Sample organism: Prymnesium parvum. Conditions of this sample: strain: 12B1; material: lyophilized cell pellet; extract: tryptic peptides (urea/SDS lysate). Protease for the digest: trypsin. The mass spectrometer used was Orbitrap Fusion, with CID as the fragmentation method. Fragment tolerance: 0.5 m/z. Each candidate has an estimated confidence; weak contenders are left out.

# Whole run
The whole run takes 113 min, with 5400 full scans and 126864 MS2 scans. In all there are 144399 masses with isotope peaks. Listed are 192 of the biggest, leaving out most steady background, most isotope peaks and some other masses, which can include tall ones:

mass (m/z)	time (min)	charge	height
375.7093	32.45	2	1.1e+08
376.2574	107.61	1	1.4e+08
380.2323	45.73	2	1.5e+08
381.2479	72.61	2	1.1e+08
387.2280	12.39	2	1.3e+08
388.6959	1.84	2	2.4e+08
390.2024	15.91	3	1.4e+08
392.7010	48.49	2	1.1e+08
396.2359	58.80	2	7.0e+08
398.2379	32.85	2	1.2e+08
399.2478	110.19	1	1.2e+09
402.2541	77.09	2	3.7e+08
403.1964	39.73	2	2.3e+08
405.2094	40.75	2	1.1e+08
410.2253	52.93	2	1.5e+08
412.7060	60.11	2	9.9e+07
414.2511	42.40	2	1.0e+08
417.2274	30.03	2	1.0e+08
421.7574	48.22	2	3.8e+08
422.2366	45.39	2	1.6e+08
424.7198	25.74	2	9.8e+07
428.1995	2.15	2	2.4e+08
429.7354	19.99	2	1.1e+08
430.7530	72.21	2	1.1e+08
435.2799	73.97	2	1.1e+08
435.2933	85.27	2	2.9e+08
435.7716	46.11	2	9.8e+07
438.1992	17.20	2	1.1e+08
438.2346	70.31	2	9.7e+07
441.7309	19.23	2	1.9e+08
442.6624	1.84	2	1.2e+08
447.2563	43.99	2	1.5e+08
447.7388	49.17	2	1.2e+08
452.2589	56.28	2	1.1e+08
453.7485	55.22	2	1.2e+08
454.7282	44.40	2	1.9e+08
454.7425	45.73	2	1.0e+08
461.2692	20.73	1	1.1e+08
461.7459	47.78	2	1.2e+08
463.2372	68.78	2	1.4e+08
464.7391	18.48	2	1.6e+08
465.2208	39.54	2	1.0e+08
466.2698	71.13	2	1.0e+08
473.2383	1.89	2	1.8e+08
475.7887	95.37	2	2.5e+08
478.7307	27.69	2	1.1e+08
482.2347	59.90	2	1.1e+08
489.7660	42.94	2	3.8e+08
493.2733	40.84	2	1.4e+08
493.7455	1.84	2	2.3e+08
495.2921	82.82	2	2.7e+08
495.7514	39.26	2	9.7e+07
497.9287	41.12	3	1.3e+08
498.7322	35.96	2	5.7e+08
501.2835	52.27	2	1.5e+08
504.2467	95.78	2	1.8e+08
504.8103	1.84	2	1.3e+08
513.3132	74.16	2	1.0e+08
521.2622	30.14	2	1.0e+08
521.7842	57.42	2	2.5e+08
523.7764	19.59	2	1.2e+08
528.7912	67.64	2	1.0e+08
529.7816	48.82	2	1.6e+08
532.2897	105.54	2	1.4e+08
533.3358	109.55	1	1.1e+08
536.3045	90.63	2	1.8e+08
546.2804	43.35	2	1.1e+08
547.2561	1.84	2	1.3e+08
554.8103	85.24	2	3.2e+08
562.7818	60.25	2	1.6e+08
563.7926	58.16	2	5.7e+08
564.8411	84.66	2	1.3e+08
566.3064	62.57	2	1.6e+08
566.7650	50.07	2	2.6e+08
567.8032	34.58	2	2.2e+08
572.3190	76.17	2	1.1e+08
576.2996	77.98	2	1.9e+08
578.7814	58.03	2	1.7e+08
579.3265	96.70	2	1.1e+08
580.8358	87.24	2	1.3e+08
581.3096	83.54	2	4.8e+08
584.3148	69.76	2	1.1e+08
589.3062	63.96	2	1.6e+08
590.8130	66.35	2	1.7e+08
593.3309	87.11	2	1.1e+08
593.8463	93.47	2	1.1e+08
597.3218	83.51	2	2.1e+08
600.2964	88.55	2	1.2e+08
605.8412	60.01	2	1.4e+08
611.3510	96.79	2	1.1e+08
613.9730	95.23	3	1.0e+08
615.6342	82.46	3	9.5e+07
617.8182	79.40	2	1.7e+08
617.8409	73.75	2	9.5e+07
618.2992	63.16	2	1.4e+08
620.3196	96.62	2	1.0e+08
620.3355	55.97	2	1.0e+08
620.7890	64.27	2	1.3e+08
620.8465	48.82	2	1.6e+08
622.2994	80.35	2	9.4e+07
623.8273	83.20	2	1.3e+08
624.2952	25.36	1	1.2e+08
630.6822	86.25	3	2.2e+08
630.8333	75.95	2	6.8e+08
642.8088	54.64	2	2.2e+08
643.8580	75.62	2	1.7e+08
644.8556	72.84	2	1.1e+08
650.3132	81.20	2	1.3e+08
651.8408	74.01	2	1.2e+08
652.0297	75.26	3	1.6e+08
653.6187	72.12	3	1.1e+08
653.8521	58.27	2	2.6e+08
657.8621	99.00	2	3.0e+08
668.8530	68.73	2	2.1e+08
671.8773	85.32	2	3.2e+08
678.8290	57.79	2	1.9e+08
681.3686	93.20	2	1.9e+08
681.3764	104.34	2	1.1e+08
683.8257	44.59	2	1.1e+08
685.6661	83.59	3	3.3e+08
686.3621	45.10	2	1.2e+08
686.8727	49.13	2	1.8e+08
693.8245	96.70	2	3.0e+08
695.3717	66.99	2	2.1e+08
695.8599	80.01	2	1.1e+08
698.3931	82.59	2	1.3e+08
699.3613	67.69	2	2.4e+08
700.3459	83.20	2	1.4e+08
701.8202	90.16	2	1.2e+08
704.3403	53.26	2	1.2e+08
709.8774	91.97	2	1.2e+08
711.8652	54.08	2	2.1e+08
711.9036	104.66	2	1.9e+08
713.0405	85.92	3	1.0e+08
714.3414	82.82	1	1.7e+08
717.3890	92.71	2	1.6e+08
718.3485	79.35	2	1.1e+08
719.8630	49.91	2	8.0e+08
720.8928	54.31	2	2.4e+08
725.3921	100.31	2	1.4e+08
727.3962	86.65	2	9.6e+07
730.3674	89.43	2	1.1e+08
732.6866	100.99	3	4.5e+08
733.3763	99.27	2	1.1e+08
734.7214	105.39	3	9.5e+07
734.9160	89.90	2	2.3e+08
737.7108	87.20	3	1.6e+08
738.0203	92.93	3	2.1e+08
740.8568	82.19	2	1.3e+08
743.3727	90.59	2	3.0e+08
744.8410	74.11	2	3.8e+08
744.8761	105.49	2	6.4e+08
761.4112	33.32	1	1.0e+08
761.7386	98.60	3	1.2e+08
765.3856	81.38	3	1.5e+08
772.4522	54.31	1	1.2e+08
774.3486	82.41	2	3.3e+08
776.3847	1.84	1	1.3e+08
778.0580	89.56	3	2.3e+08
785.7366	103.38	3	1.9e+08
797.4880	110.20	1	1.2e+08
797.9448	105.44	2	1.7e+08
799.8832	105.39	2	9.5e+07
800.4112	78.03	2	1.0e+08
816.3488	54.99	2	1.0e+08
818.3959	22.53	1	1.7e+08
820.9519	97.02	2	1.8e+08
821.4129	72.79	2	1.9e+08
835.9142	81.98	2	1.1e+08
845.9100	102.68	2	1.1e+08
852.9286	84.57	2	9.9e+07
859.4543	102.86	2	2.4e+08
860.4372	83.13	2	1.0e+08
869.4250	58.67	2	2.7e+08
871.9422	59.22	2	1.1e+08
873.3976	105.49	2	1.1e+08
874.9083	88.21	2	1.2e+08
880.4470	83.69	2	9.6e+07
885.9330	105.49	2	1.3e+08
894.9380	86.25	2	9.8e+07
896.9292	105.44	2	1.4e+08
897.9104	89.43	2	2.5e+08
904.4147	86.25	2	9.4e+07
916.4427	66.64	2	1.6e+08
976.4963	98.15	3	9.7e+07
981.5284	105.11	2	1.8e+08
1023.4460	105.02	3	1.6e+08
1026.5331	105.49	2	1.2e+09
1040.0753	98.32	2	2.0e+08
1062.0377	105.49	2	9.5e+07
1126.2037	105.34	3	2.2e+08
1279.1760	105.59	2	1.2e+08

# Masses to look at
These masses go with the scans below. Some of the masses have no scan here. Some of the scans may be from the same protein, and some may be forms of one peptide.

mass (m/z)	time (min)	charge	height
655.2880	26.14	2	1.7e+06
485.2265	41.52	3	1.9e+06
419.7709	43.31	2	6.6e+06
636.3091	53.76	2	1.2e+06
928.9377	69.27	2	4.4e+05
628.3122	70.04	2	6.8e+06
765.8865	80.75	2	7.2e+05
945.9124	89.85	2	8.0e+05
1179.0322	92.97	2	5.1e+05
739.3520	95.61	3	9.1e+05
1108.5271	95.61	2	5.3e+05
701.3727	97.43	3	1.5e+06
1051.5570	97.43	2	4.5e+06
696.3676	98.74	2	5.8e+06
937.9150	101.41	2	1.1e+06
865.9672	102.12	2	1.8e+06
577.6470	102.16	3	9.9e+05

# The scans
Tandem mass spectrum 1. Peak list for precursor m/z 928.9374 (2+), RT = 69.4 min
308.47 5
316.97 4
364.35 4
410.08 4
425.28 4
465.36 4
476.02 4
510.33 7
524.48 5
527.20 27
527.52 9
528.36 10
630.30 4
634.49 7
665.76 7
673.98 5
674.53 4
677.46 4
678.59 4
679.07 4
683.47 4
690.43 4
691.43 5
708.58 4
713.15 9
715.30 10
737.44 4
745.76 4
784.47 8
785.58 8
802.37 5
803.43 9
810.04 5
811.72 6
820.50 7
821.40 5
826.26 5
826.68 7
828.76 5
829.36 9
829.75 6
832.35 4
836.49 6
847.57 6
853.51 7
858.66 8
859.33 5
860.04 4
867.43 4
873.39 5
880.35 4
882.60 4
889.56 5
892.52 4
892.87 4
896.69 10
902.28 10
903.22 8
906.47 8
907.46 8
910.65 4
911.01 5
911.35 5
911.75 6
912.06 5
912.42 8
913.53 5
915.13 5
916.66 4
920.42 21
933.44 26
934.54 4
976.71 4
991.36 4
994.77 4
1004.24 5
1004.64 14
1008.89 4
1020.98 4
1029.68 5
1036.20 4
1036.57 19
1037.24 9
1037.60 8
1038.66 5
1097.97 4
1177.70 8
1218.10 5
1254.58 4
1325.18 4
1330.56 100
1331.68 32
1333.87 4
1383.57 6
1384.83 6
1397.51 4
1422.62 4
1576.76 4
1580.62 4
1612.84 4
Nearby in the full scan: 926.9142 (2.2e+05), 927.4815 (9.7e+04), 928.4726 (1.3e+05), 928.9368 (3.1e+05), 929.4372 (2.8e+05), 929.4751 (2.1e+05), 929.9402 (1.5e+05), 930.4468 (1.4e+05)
What it could be:
* AELNVPNDAPGPGTYDAR [0.90]
From: Flagellar associated protein (AB1Y20_010178, A0AB34K3N6)
Annotation:
1330.56 → y13
1331.68 → y13 13C
527.20 → b5
933.44 → y9
1004.64 → y10
715.30 → y14²⁺
829.36 → y16²⁺
906.47 → b9-H2O
510.33 → b5-NH3
853.51 → b8
934.54 → y9 13C

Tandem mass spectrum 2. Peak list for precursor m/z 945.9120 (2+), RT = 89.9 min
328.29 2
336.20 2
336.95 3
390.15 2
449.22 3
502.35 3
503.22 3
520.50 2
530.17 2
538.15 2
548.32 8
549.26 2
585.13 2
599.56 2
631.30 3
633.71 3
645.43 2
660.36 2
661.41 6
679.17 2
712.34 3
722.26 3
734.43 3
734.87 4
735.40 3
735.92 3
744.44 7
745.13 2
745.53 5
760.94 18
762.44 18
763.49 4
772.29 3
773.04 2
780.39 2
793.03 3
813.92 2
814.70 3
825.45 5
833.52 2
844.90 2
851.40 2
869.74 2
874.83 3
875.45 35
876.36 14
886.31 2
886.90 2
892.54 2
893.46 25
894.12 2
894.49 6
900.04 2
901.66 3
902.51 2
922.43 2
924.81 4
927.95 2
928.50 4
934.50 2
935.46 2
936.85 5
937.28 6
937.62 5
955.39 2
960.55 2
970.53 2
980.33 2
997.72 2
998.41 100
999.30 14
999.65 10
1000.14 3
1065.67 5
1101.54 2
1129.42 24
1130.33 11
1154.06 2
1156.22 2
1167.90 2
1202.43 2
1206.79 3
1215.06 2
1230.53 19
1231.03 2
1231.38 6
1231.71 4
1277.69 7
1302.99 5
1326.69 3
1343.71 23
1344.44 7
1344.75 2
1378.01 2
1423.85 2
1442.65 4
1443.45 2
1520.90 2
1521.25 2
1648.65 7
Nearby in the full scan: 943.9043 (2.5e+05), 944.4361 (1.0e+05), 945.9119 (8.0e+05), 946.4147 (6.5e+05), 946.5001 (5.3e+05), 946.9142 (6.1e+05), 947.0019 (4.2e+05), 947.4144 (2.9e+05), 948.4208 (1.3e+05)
What it could be:
* GYDLVLTMPESM(ox)SM(ox)ER [0.99]
From: Cysteine synthase (AB1Y20_004784, A0AB34IZ40)
Annotation:
998.41 → y8
875.45 → b8-H2O
893.46 → b8
1129.42 → y9
1343.71 → y11
1230.53 → y10
762.44 → b7
876.36 → b8-H2O 13C
999.30 → y8 13C
1130.33 → y9 13C
548.32 → b5
744.44 → b7-H2O
661.41 → b6
763.49 → b7 13C
1442.65 → y12
734.43 → a7
772.29 → y6
449.22 → b4
549.26 → b5 13C
538.15 → y4
1443.45 → y12 13C
336.20 → b3
1101.54 → b10-H2O

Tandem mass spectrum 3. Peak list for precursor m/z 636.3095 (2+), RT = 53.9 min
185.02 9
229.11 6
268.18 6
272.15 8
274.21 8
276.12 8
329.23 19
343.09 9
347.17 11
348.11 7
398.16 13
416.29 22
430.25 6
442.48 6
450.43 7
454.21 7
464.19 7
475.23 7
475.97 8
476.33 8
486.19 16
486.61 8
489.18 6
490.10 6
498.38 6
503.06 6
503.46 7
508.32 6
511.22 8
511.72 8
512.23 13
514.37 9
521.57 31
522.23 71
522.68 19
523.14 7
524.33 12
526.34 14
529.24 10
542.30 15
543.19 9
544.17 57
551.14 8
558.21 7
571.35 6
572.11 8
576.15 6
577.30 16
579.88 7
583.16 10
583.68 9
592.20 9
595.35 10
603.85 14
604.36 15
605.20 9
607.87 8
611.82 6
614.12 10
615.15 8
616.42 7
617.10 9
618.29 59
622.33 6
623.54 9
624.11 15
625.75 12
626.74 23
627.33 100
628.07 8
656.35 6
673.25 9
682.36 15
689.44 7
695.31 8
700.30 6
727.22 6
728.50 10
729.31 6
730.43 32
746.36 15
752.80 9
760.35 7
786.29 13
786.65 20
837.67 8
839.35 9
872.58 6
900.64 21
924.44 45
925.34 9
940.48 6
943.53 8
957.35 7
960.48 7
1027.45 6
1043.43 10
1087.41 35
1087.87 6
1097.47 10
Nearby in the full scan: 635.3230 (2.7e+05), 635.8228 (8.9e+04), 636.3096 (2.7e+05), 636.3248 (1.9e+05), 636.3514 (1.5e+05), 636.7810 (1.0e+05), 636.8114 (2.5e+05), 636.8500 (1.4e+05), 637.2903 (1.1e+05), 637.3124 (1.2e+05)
What it could be:
* IAYSM(ox)ITEAEK [0.99]
From: Cysteine synthase (AB1Y20_004784, A0AB34IZ40)
Annotation:
627.33 → parent-H2O²⁺
544.17 → y9²⁺
924.44 → y8
1087.41 → y9
329.23 → y3-H2O
577.30 → y5
347.17 → y3
185.02 → b2
476.33 → y4
695.31 → b6
276.12 → y2
579.88 → y10²⁺

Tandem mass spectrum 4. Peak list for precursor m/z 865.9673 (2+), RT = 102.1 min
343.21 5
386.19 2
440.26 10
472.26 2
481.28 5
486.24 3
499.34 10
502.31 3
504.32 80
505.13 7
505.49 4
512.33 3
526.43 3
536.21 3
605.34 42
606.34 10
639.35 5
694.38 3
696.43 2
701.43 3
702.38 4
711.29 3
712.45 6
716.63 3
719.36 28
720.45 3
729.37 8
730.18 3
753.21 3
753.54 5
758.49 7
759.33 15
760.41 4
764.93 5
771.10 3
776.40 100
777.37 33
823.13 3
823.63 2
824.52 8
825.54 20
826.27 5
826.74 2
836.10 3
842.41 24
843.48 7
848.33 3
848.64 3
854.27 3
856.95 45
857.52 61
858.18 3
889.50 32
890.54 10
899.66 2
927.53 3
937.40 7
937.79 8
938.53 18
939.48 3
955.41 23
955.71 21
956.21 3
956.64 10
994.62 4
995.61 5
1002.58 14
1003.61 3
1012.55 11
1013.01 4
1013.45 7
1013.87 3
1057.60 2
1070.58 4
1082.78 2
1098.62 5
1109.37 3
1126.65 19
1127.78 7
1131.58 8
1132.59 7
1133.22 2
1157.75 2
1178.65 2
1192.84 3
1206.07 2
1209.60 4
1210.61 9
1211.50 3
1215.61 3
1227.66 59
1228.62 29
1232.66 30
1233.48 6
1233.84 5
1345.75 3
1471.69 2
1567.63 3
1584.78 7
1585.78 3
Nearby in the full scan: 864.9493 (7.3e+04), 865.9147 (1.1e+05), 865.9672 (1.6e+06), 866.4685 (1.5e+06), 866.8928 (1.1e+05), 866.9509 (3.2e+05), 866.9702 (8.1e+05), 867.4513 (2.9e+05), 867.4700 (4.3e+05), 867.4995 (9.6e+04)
What it could be:
* IANSITELIGNTPM(ox)LK [0.99]
From: Cysteine synthase (AB1Y20_004784, A0AB34IZ40)
Annotation:
776.40 → y7
504.32 → y4
1227.66 → b12
856.95 → parent-H2O²⁺
605.34 → y5
777.37 → y7 13C
889.50 → y8
1232.66 → y11
1228.62 → b12 13C
719.36 → y6
842.41 → b8
955.41 → b9
825.54 → b8-NH3
1126.65 → b11
938.53 → b9-NH3
759.33 → y7-NH3
1002.58 → y9
1012.55 → b10
499.34 → b5
890.54 → y8 13C
606.34 → y5 13C
1210.61 → b12-NH3
1131.58 → y10
729.37 → b7
824.52 → b8-H2O
505.13 → y4 13C
1584.78 → b15
758.49 → y7-H2O
843.48 → b8 13C
1127.78 → b11 13C
1132.59 → y10 13C
712.45 → b7-NH3
1233.48 → y11 13C
995.61 → b10-NH3
481.28 → b5-H2O
1098.62 → a11
702.38 → y6-NH3
1209.60 → b12-H2O
994.62 → b10-H2O
760.41 → y7-NH3 13C
1211.50 → b12-NH3 13C
1003.61 → y9 13C
730.18 → b7 13C
486.24 → y4-H2O
711.29 → b7-H2O
927.53 → a9
720.45 → y6 13C
1215.61 → y11-NH3
939.48 → b9-NH3 13C
1345.75 → y12
1585.78 → b15 13C
386.19 → b4
1471.69 → b14

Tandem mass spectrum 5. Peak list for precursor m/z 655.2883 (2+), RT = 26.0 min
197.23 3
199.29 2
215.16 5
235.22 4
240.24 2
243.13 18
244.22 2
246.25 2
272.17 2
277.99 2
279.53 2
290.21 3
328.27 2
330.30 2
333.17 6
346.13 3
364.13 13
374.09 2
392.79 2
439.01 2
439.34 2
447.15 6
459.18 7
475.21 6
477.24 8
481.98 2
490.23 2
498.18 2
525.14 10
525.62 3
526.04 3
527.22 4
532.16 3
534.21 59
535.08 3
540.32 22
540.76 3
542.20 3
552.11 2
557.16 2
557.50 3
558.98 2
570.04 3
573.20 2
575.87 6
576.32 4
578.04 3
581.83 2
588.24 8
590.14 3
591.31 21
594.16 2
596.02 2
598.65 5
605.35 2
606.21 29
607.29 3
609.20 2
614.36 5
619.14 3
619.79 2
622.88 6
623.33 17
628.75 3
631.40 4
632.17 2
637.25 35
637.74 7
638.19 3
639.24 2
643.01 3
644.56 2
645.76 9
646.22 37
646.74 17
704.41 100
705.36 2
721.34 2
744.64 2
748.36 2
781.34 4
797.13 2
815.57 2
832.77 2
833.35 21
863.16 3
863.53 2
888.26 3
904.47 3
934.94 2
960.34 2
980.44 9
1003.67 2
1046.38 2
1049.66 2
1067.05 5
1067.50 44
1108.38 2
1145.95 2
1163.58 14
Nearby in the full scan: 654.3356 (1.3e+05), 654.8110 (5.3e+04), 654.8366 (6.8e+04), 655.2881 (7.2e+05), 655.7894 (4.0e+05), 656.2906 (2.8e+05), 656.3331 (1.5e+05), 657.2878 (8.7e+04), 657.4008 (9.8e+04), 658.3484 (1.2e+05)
What it could be:
* LESM(ox)EPC(cam)NSVK [0.99]
From: Cysteine synthase (AB1Y20_004784, A0AB34IZ40)
Annotation:
704.41 → y6
534.21 → y9²⁺
1067.50 → y9
646.22 → parent-H2O²⁺
606.21 → b5
833.35 → y7
243.13 → b2
1163.58 → b10
980.44 → y8
477.24 → b4
588.24 → b5-H2O
459.18 → b4-H2O
333.17 → y3
447.15 → y4
215.16 → a2
330.30 → b3
705.36 → y6 13C
246.25 → y2

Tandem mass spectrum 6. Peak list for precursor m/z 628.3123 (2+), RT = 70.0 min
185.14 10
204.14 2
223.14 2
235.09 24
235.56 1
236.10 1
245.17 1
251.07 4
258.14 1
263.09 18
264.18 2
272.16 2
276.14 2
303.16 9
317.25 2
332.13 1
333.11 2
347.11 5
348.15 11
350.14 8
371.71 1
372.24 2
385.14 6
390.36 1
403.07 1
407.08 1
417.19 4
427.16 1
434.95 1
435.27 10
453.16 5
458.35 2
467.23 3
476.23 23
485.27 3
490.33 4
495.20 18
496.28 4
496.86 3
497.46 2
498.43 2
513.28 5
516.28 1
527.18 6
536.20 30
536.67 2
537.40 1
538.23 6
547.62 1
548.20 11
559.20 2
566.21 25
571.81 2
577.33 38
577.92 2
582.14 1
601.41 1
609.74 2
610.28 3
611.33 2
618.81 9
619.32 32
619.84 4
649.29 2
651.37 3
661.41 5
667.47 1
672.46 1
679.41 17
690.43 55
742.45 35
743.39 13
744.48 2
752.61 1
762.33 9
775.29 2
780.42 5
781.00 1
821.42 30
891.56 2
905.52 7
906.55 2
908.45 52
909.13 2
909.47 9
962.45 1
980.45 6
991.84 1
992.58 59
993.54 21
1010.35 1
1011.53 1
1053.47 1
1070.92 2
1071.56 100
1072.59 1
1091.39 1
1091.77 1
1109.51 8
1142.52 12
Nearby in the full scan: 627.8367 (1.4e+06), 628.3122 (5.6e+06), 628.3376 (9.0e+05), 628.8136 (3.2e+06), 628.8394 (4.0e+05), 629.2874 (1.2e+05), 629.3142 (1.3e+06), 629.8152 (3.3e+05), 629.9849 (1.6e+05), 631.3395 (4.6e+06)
Relative to scan 3, this peptide measures about 15.99 Da lighter. The peaks in common include scan 3's b2, y3, y4 and y5. Shifted by that mass, divided by the ion's charge: that scan's b6 to 679.41, y8 to 908.45, y9 to 1071.56, y9²⁺ to 536.20, y10²⁺ to 571.81.
What it could be:
* IAYSMITEAEK [0.99]
From: Cysteine synthase (AB1Y20_004784, A0AB34IZ40)
Annotation:
1071.56 → y9
690.43 → y6
908.45 → y8
577.33 → y5
619.32 → parent-H2O²⁺
821.42 → y7
536.20 → y9²⁺
566.21 → b5
476.23 → y4
679.41 → b6
1142.52 → y10
348.15 → b3
548.20 → b5-H2O
435.27 → b4
185.14 → b2
762.33 → b7-H2O
909.47 → b8
1109.51 → b10
538.23 → a5
980.45 → b9
661.41 → b6-H2O
780.42 → b7
347.11 → y3
417.19 → b4-H2O
651.37 → a6
571.81 → y10²⁺
1072.59 → y9 13C

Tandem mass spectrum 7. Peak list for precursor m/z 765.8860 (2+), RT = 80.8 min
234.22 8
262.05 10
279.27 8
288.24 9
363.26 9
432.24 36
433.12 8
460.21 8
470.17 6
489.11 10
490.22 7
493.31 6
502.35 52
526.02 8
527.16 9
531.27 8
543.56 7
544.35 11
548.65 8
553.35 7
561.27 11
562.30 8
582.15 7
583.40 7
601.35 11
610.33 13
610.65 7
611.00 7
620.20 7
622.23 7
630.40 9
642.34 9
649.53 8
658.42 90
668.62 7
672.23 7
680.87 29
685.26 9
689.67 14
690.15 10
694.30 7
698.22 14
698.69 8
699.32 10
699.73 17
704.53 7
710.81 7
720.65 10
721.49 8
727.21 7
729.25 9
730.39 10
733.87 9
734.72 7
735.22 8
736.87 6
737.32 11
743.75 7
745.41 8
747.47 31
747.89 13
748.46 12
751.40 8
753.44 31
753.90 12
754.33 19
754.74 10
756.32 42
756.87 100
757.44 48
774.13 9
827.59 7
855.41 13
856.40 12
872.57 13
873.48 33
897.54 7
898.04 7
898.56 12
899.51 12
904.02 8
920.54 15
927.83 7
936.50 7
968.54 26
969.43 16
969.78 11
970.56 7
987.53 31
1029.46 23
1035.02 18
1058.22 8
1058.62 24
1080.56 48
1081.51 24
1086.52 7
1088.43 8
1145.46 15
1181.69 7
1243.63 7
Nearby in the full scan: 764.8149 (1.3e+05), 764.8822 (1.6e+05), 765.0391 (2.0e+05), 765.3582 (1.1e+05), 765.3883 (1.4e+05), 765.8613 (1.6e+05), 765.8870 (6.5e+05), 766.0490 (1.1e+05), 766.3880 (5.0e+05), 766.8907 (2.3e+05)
What it could be:
* GITNSADDVGVDVLR [0.99]
From: RNA 3'-terminal-phosphate cyclase (ATP) (AB1Y20_000425, A0AB34KAE2)
Annotation:
756.87 → parent-H2O²⁺
658.42 → y6
502.35 → y4
757.44 → y7
873.48 → b9
987.53 → y9
680.87 → y13²⁺
1058.62 → y10
1029.46 → b11
1145.46 → y11
855.41 → b9-H2O
872.57 → y8
601.35 → y5
544.35 → b6
630.40 → y12²⁺
642.34 → b7-NH3
288.24 → y2
1243.63 → b13
583.40 → y5-H2O

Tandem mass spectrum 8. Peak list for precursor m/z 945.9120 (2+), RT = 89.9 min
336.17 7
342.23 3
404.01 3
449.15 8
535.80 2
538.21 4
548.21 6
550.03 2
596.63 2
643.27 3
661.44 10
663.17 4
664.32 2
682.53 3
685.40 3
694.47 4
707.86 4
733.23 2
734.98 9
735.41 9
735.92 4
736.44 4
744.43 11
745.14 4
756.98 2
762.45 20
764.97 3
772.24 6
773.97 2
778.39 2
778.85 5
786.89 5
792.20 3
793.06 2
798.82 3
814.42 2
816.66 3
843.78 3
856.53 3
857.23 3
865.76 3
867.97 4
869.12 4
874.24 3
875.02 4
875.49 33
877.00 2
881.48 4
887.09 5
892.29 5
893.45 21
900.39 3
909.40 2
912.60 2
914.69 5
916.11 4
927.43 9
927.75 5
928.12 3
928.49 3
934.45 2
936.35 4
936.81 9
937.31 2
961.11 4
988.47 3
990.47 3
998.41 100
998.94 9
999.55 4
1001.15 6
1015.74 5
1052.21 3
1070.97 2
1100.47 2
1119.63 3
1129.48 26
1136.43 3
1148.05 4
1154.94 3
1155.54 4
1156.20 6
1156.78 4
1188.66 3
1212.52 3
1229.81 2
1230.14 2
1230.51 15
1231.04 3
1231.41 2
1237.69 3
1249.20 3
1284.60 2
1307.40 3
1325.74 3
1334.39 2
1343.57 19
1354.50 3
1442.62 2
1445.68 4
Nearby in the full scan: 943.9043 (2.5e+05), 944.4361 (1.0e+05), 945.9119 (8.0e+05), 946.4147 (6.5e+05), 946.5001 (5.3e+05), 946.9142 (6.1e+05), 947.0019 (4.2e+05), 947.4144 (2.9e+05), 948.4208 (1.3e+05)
Same precursor as scan 2 and at about the same time. The peaks in common include scan 2's b8, y4, y6, y8, y9, y10, y11 and y12.
What it could be:
* GYDLVLTMPESM(ox)SM(ox)ER [0.99]
From: Cysteine synthase (AB1Y20_004784, A0AB34IZ40)
Annotation:
998.41 → y8
875.49 → b8-H2O
1129.48 → y9
893.45 → b8
762.45 → b7
1343.57 → y11
1230.51 → y10
744.43 → b7-H2O
661.44 → b6
936.81 → parent-H2O²⁺
449.15 → b4
336.17 → b3
772.24 → y6
548.21 → b5
538.21 → y4
685.40 → y5
1212.52 → y10-H2O
990.47 → b9
643.27 → b6-H2O
1119.63 → b10
1188.66 → b11-H2O
1442.62 → y12

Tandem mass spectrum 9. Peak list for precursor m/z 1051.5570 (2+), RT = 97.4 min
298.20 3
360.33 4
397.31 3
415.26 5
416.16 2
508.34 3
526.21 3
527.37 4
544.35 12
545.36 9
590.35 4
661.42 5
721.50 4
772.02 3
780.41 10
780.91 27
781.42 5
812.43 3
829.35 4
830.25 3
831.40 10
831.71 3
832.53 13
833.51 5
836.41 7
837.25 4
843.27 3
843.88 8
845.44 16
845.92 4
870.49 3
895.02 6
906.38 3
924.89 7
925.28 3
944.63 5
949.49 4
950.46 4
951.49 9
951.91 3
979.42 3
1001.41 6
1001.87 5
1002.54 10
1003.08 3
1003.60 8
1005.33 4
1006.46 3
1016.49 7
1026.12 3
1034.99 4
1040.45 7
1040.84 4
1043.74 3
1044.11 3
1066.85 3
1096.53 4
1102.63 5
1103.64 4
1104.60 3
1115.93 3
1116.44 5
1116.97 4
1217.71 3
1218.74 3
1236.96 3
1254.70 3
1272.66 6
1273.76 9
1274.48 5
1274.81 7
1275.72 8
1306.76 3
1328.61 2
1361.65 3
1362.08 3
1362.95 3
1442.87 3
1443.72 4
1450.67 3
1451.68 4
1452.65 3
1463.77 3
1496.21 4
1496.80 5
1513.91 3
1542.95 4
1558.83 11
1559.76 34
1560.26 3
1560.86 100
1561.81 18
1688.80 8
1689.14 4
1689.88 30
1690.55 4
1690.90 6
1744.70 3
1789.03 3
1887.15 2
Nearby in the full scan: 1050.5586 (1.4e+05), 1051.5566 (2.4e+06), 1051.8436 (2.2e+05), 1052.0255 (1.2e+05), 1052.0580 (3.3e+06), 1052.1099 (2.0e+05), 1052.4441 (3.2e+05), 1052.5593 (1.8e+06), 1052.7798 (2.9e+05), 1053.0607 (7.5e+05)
What it could be:
* TTLVEPTSGNTGIGLAMVAAAK [0.90]
From: Cysteine synthase (AB1Y20_004784, A0AB34IZ40)
Annotation:
544.35 → b5
1558.83 → y17
780.41 → y17²⁺
831.40 → y9
1273.76 → y14
661.42 → y7
1102.63 → y12
944.63 → y10
415.26 → b4
829.35 → b8
360.33 → y4
1103.64 → y12 13C
590.35 → y6
1443.72 → y16-H2O
298.20 → b3-H2O
526.21 → b5-H2O
397.31 → b4-H2O
1254.70 → b13-NH3
1328.61 → b14

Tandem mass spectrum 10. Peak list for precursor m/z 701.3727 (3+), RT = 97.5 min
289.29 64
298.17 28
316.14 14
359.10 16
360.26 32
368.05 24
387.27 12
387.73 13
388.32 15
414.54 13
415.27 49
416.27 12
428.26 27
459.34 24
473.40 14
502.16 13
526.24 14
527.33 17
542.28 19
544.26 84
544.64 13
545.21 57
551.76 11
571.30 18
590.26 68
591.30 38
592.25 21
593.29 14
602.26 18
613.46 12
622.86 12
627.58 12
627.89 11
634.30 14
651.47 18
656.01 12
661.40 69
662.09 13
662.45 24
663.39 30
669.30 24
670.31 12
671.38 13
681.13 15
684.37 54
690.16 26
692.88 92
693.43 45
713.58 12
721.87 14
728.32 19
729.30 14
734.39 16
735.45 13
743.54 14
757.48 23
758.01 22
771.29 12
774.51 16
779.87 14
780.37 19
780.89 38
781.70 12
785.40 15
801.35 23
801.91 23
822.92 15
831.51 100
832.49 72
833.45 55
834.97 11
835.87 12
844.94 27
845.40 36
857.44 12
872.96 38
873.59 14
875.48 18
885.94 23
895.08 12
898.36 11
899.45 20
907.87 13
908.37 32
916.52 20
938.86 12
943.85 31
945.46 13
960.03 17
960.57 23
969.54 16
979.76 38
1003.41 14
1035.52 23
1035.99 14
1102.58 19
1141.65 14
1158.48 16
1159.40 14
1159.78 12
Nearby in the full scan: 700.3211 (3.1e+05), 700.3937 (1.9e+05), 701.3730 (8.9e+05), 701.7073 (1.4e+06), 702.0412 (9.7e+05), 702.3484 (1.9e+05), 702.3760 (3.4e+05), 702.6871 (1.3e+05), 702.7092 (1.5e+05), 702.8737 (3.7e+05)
The same neutral mass as scan 9, in a different charge state and at about the same time. Recurring here: that scan's b4, b5, y4, y6, y7, y9 and y12.
What it could be:
* TTLVEPTSGNTGIGLAMVAAAK [0.99]
From: Cysteine synthase (AB1Y20_004784, A0AB34IZ40)
Annotation:
831.51 → y9
544.26 → b5
661.40 → y7
590.26 → y6
289.29 → y3
415.27 → b4
360.26 → y4
298.17 → b3-H2O
459.34 → y5
1102.58 → y12
774.51 → y8
681.13 → y15²⁺
316.14 → b3
779.87 → y17²⁺
416.27 → b4 13C
551.76 → y12²⁺ or b11²⁺

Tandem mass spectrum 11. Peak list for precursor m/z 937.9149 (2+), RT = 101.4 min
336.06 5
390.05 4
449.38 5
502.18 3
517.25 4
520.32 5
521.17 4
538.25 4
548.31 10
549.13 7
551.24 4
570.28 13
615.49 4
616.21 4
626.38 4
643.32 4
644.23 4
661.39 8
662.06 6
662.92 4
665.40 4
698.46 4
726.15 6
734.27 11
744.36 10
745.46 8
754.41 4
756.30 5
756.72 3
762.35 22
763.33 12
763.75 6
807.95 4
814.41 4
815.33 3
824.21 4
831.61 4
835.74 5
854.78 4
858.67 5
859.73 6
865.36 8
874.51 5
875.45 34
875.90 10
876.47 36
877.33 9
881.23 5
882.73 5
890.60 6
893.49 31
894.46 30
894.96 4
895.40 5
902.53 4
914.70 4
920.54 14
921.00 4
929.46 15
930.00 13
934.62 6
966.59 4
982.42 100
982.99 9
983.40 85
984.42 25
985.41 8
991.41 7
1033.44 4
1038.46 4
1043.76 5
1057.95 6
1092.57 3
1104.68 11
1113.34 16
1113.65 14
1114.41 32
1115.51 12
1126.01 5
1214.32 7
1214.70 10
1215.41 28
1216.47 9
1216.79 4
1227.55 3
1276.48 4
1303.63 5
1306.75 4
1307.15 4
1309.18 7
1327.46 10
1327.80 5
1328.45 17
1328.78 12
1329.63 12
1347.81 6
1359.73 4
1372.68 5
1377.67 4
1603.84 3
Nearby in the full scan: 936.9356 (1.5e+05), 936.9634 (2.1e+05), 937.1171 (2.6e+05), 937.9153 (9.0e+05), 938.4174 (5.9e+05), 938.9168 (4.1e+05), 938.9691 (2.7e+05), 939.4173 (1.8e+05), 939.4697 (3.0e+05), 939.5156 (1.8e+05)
Compared with scan 2, the neutral mass is about 15.99 Da lighter. Shared peaks include scan 2's b3, b4, b5, b6, b7, b8 and y4. Moved by the same mass: that scan's y6 to 756.30, y8 to 982.42, y9 to 1113.34, y10 to 1214.70, y11 to 1327.46.
What it could be:
* GYDLVLTMPESMSM(ox)ER [0.90]
* GYDLVLTMPESM(ox)SMER [0.05]
From: Cysteine synthase (AB1Y20_004784, A0AB34IZ40)
Annotation for the first candidate:
982.42 → y8
875.45 → b8-H2O
893.49 → b8
762.35 → b7
1113.34 → y9
763.33 → b7 13C
734.27 → a7
1214.70 → y10
548.31 → b5
744.36 → b7-H2O
1327.46 → y11
661.39 → b6
336.06 → b3
756.30 → y6
449.38 → b4
538.25 → y4
643.32 → b6-H2O

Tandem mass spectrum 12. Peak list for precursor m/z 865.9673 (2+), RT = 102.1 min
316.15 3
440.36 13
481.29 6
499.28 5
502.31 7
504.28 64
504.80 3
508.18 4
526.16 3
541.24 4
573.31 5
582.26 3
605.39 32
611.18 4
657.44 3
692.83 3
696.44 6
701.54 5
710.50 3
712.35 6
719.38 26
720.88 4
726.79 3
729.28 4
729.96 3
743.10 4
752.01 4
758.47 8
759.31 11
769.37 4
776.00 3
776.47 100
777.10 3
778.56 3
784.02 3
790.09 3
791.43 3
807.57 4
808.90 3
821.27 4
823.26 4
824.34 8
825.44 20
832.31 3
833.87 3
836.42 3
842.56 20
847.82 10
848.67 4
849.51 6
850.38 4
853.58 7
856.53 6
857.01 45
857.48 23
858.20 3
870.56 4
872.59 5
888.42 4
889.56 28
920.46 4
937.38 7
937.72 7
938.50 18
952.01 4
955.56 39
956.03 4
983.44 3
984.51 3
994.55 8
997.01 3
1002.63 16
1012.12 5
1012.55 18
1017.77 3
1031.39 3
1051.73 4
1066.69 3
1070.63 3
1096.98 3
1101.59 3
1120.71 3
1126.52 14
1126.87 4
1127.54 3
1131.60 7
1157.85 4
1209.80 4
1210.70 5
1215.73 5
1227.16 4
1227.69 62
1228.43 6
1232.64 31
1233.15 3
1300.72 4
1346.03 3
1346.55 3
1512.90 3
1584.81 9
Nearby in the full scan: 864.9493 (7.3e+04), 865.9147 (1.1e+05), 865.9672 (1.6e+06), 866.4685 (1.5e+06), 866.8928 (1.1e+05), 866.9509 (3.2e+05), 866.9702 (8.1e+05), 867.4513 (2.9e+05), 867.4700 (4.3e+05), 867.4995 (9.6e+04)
The same precursor as scan 4 and at about the same time. Recurring here: scan 4's y4, y5, y6, y7, y8, y9, y10 and y11.
What it could be:
* IANSITELIGNTPM(ox)LK [0.99]
From: Cysteine synthase (AB1Y20_004784, A0AB34IZ40)
Annotation:
776.47 → y7
504.28 → y4
1227.69 → b12
857.01 → parent-H2O²⁺
955.56 → b9
605.39 → y5
1232.64 → y11
889.56 → y8
719.38 → y6
825.44 → b8-NH3
842.56 → b8
1012.55 → b10
938.50 → b9-NH3
1002.63 → y9
1126.52 → b11
759.31 → y7-NH3
1584.81 → b15
824.34 → b8-H2O
758.47 → y7-H2O
994.55 → b10-H2O
1131.60 → y10
481.29 → b5-H2O
712.35 → b7-NH3
1215.73 → y11-NH3
499.28 → b5
1210.70 → b12-NH3
582.26 → b6-H2O

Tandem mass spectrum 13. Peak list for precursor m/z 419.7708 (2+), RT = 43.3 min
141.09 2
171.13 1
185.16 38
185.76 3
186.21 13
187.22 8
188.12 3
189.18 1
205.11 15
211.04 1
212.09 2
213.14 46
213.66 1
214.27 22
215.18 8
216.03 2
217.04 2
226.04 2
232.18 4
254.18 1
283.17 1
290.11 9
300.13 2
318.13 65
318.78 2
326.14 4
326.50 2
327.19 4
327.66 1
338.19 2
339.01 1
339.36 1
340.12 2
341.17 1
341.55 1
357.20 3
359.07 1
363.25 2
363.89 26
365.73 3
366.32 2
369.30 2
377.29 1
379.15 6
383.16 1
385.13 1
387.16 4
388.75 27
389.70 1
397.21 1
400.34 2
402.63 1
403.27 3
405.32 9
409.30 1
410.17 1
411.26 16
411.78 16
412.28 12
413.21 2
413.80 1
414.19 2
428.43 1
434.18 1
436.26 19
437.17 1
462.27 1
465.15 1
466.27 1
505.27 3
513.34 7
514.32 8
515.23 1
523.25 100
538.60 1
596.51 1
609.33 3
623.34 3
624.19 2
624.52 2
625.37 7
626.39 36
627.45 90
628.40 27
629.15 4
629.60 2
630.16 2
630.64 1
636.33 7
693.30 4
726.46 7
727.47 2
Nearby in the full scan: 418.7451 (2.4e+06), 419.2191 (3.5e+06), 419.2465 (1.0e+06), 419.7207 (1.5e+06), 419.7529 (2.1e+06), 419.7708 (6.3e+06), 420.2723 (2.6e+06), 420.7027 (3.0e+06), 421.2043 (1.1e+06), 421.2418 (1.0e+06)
What it could be:
* LVLTPAPK [0.95]
From: Cysteine synthase (AB1Y20_004784, A0AB34IZ40)
Annotation:
213.14 → b2
185.16 → a2
626.39 → y6
412.28 → y4
513.34 → y5
609.33 → y6-NH3
363.25 → y7²⁺
413.21 → y4 13C

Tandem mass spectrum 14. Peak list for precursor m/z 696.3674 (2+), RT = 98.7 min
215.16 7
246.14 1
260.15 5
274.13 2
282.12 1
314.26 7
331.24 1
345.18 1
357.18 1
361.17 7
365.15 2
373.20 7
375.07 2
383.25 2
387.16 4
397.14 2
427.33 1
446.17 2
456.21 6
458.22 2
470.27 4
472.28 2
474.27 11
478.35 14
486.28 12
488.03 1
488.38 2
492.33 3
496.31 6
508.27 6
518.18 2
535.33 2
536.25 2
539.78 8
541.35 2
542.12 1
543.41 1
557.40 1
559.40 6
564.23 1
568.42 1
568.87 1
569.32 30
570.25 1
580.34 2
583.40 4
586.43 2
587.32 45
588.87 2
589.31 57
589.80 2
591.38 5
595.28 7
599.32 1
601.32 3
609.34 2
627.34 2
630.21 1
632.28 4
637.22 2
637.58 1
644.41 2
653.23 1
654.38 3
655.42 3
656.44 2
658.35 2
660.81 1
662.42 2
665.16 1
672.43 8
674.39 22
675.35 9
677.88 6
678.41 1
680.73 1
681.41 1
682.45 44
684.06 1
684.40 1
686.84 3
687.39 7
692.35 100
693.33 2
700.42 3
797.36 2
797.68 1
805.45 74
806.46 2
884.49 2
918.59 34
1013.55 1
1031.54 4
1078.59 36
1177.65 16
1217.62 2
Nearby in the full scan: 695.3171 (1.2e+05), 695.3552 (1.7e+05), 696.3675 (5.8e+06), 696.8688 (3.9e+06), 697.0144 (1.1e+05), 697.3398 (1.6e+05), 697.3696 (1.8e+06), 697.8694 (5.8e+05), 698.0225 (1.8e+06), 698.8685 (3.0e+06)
What it could be:
* TIVC(cam)IIPSFGER [0.99]
From: Cysteine synthase (AB1Y20_004784, A0AB34IZ40)
Annotation:
692.35 → y6
805.45 → y7
589.31 → y10²⁺
587.32 → b5
682.45 → b6-H2O
1078.59 → y9
918.59 → y8
569.32 → b5-H2O
674.39 → y6-H2O
1177.65 → y10
474.27 → b4
672.43 → a6
539.78 → y9²⁺
595.28 → y5
361.17 → y3
215.16 → b2
314.26 → b3
687.39 → parent-H2O²⁺
456.21 → b4-H2O
508.27 → y4
559.40 → a5
1031.54 → b9
700.42 → b6
693.33 → y6 13C
797.36 → b7
884.49 → b8
446.17 → a4
806.46 → y7 13C
570.25 → b5-H2O 13C

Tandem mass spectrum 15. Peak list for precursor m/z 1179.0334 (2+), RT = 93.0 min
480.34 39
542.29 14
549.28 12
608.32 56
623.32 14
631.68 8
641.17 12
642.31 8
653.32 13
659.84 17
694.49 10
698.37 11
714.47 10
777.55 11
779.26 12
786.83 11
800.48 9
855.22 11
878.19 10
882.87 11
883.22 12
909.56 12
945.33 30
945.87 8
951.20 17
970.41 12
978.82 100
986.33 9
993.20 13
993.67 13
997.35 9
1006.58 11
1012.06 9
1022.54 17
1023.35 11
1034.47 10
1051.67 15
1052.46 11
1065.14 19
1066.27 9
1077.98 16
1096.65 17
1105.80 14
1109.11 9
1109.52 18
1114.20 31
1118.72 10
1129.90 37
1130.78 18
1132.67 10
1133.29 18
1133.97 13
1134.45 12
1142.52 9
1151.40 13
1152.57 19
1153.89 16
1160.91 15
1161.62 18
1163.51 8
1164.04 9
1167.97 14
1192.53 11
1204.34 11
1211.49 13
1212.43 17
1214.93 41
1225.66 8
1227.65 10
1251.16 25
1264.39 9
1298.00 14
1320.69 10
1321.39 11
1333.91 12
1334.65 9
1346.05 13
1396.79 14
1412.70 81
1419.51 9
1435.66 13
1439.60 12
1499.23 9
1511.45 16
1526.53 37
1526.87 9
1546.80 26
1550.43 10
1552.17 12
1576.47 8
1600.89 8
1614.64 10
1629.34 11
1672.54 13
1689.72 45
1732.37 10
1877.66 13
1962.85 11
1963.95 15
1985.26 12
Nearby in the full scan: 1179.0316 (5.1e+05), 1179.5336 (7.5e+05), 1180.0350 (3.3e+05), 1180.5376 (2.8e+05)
What it could be:
* EVGDPGLYNPYENTSLGASMSR [0.99]
From: Flagellar associated protein (AB1Y20_010178, A0AB34K3N6)
Annotation:
978.82 → y18²⁺
1412.70 → y13
608.32 → y6
1689.72 → y15
480.34 → y4
1526.53 → y14
945.33 → b9
1152.57 → y11
1065.14 → y20²⁺
909.56 → y9
1006.58 → y10-NH3
1334.65 → b12

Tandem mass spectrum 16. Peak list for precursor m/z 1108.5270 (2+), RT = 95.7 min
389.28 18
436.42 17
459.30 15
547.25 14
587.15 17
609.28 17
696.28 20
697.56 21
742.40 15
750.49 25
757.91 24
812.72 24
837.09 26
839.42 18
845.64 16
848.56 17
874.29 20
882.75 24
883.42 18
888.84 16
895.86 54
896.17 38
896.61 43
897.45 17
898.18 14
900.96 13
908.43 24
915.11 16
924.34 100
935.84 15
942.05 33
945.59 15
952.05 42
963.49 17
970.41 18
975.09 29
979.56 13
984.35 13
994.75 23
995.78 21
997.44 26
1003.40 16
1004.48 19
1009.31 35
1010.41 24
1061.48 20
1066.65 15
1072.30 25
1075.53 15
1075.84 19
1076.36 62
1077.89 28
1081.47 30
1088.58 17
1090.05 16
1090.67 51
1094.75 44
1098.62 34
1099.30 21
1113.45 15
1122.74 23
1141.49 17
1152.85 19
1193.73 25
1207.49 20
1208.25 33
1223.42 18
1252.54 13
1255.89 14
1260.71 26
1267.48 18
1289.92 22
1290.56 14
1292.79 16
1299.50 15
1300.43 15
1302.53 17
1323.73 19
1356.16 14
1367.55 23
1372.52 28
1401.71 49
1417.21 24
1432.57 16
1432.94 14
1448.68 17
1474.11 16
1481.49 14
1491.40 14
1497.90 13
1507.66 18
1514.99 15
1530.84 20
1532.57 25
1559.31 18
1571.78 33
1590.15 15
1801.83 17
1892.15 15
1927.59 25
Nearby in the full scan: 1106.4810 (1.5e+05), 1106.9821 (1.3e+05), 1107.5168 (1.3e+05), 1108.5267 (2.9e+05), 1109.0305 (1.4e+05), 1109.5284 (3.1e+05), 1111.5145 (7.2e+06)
What it could be:
* ELATTEGLM(ox)C(cam)GISSGASVFAAK [0.99]
From: Cysteine synthase (AB1Y20_004784, A0AB34IZ40)
Annotation:
924.34 → y10
1401.71 → y14
1094.75 → y12
952.05 → y19²⁺
1571.78 → y16
750.49 → y8
757.91 → y15²⁺
1122.74 → b10
1801.83 → y18
436.42 → y4
1448.68 → b14-H2O
1292.79 → b12

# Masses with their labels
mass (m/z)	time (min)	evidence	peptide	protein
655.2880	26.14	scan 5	LESM(ox)EPC(cam)NSVK	Cysteine synthase (A0AB34IZ40)
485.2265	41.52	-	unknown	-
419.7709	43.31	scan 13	LVLTPAPK	Cysteine synthase (A0AB34IZ40)
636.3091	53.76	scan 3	IAYSM(ox)ITEAEK	Cysteine synthase (A0AB34IZ40)
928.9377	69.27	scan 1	AELNVPNDAPGPGTYDAR	Flagellar associated protein (A0AB34K3N6)
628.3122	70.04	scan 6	IAYSMITEAEK	Cysteine synthase (A0AB34IZ40)
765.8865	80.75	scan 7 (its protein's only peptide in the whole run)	GITNSADDVGVDVLR	RNA 3'-terminal-phosphate cyclase (ATP) (A0AB34KAE2) (rests on one peptide)
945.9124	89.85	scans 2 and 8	GYDLVLTMPESM(ox)SM(ox)ER	Cysteine synthase (A0AB34IZ40)
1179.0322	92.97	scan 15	EVGDPGLYNPYENTSLGASMSR	Flagellar associated protein (A0AB34K3N6)
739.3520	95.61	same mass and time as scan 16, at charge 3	ELATTEGLM(ox)C(cam)GISSGASVFAAK	Cysteine synthase (A0AB34IZ40)
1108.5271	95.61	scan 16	ELATTEGLM(ox)C(cam)GISSGASVFAAK	Cysteine synthase (A0AB34IZ40)
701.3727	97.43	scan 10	TTLVEPTSGNTGIGLAMVAAAK	Cysteine synthase (A0AB34IZ40)
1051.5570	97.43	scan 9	TTLVEPTSGNTGIGLAMVAAAK	Cysteine synthase (A0AB34IZ40)
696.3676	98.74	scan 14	TIVC(cam)IIPSFGER	Cysteine synthase (A0AB34IZ40)
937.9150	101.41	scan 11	GYDLVLTMPESMSM(ox)ER (site uncertain)	Cysteine synthase (A0AB34IZ40)
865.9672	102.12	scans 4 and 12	IANSITELIGNTPM(ox)LK	Cysteine synthase (A0AB34IZ40)
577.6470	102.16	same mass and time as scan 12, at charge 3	IANSITELIGNTPM(ox)LK	Cysteine synthase (A0AB34IZ40)

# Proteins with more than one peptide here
- Scans 1 and 15: 2 peptides of Flagellar associated protein (AB1Y20_010178, A0AB34K3N6). These scans cover residues 75-96 and 324-341 of its 654 residues.
- Scans 2, 3, 4, 5, 6, 8, 9, 10, 11, 12, 13, 14 and 16: 8 peptides of Cysteine synthase (AB1Y20_004784, A0AB34IZ40). These scans cover residues 47-62, 78-88, 91-101, 110-147, 158-165, 301-322 and 334-345 of its 369 residues.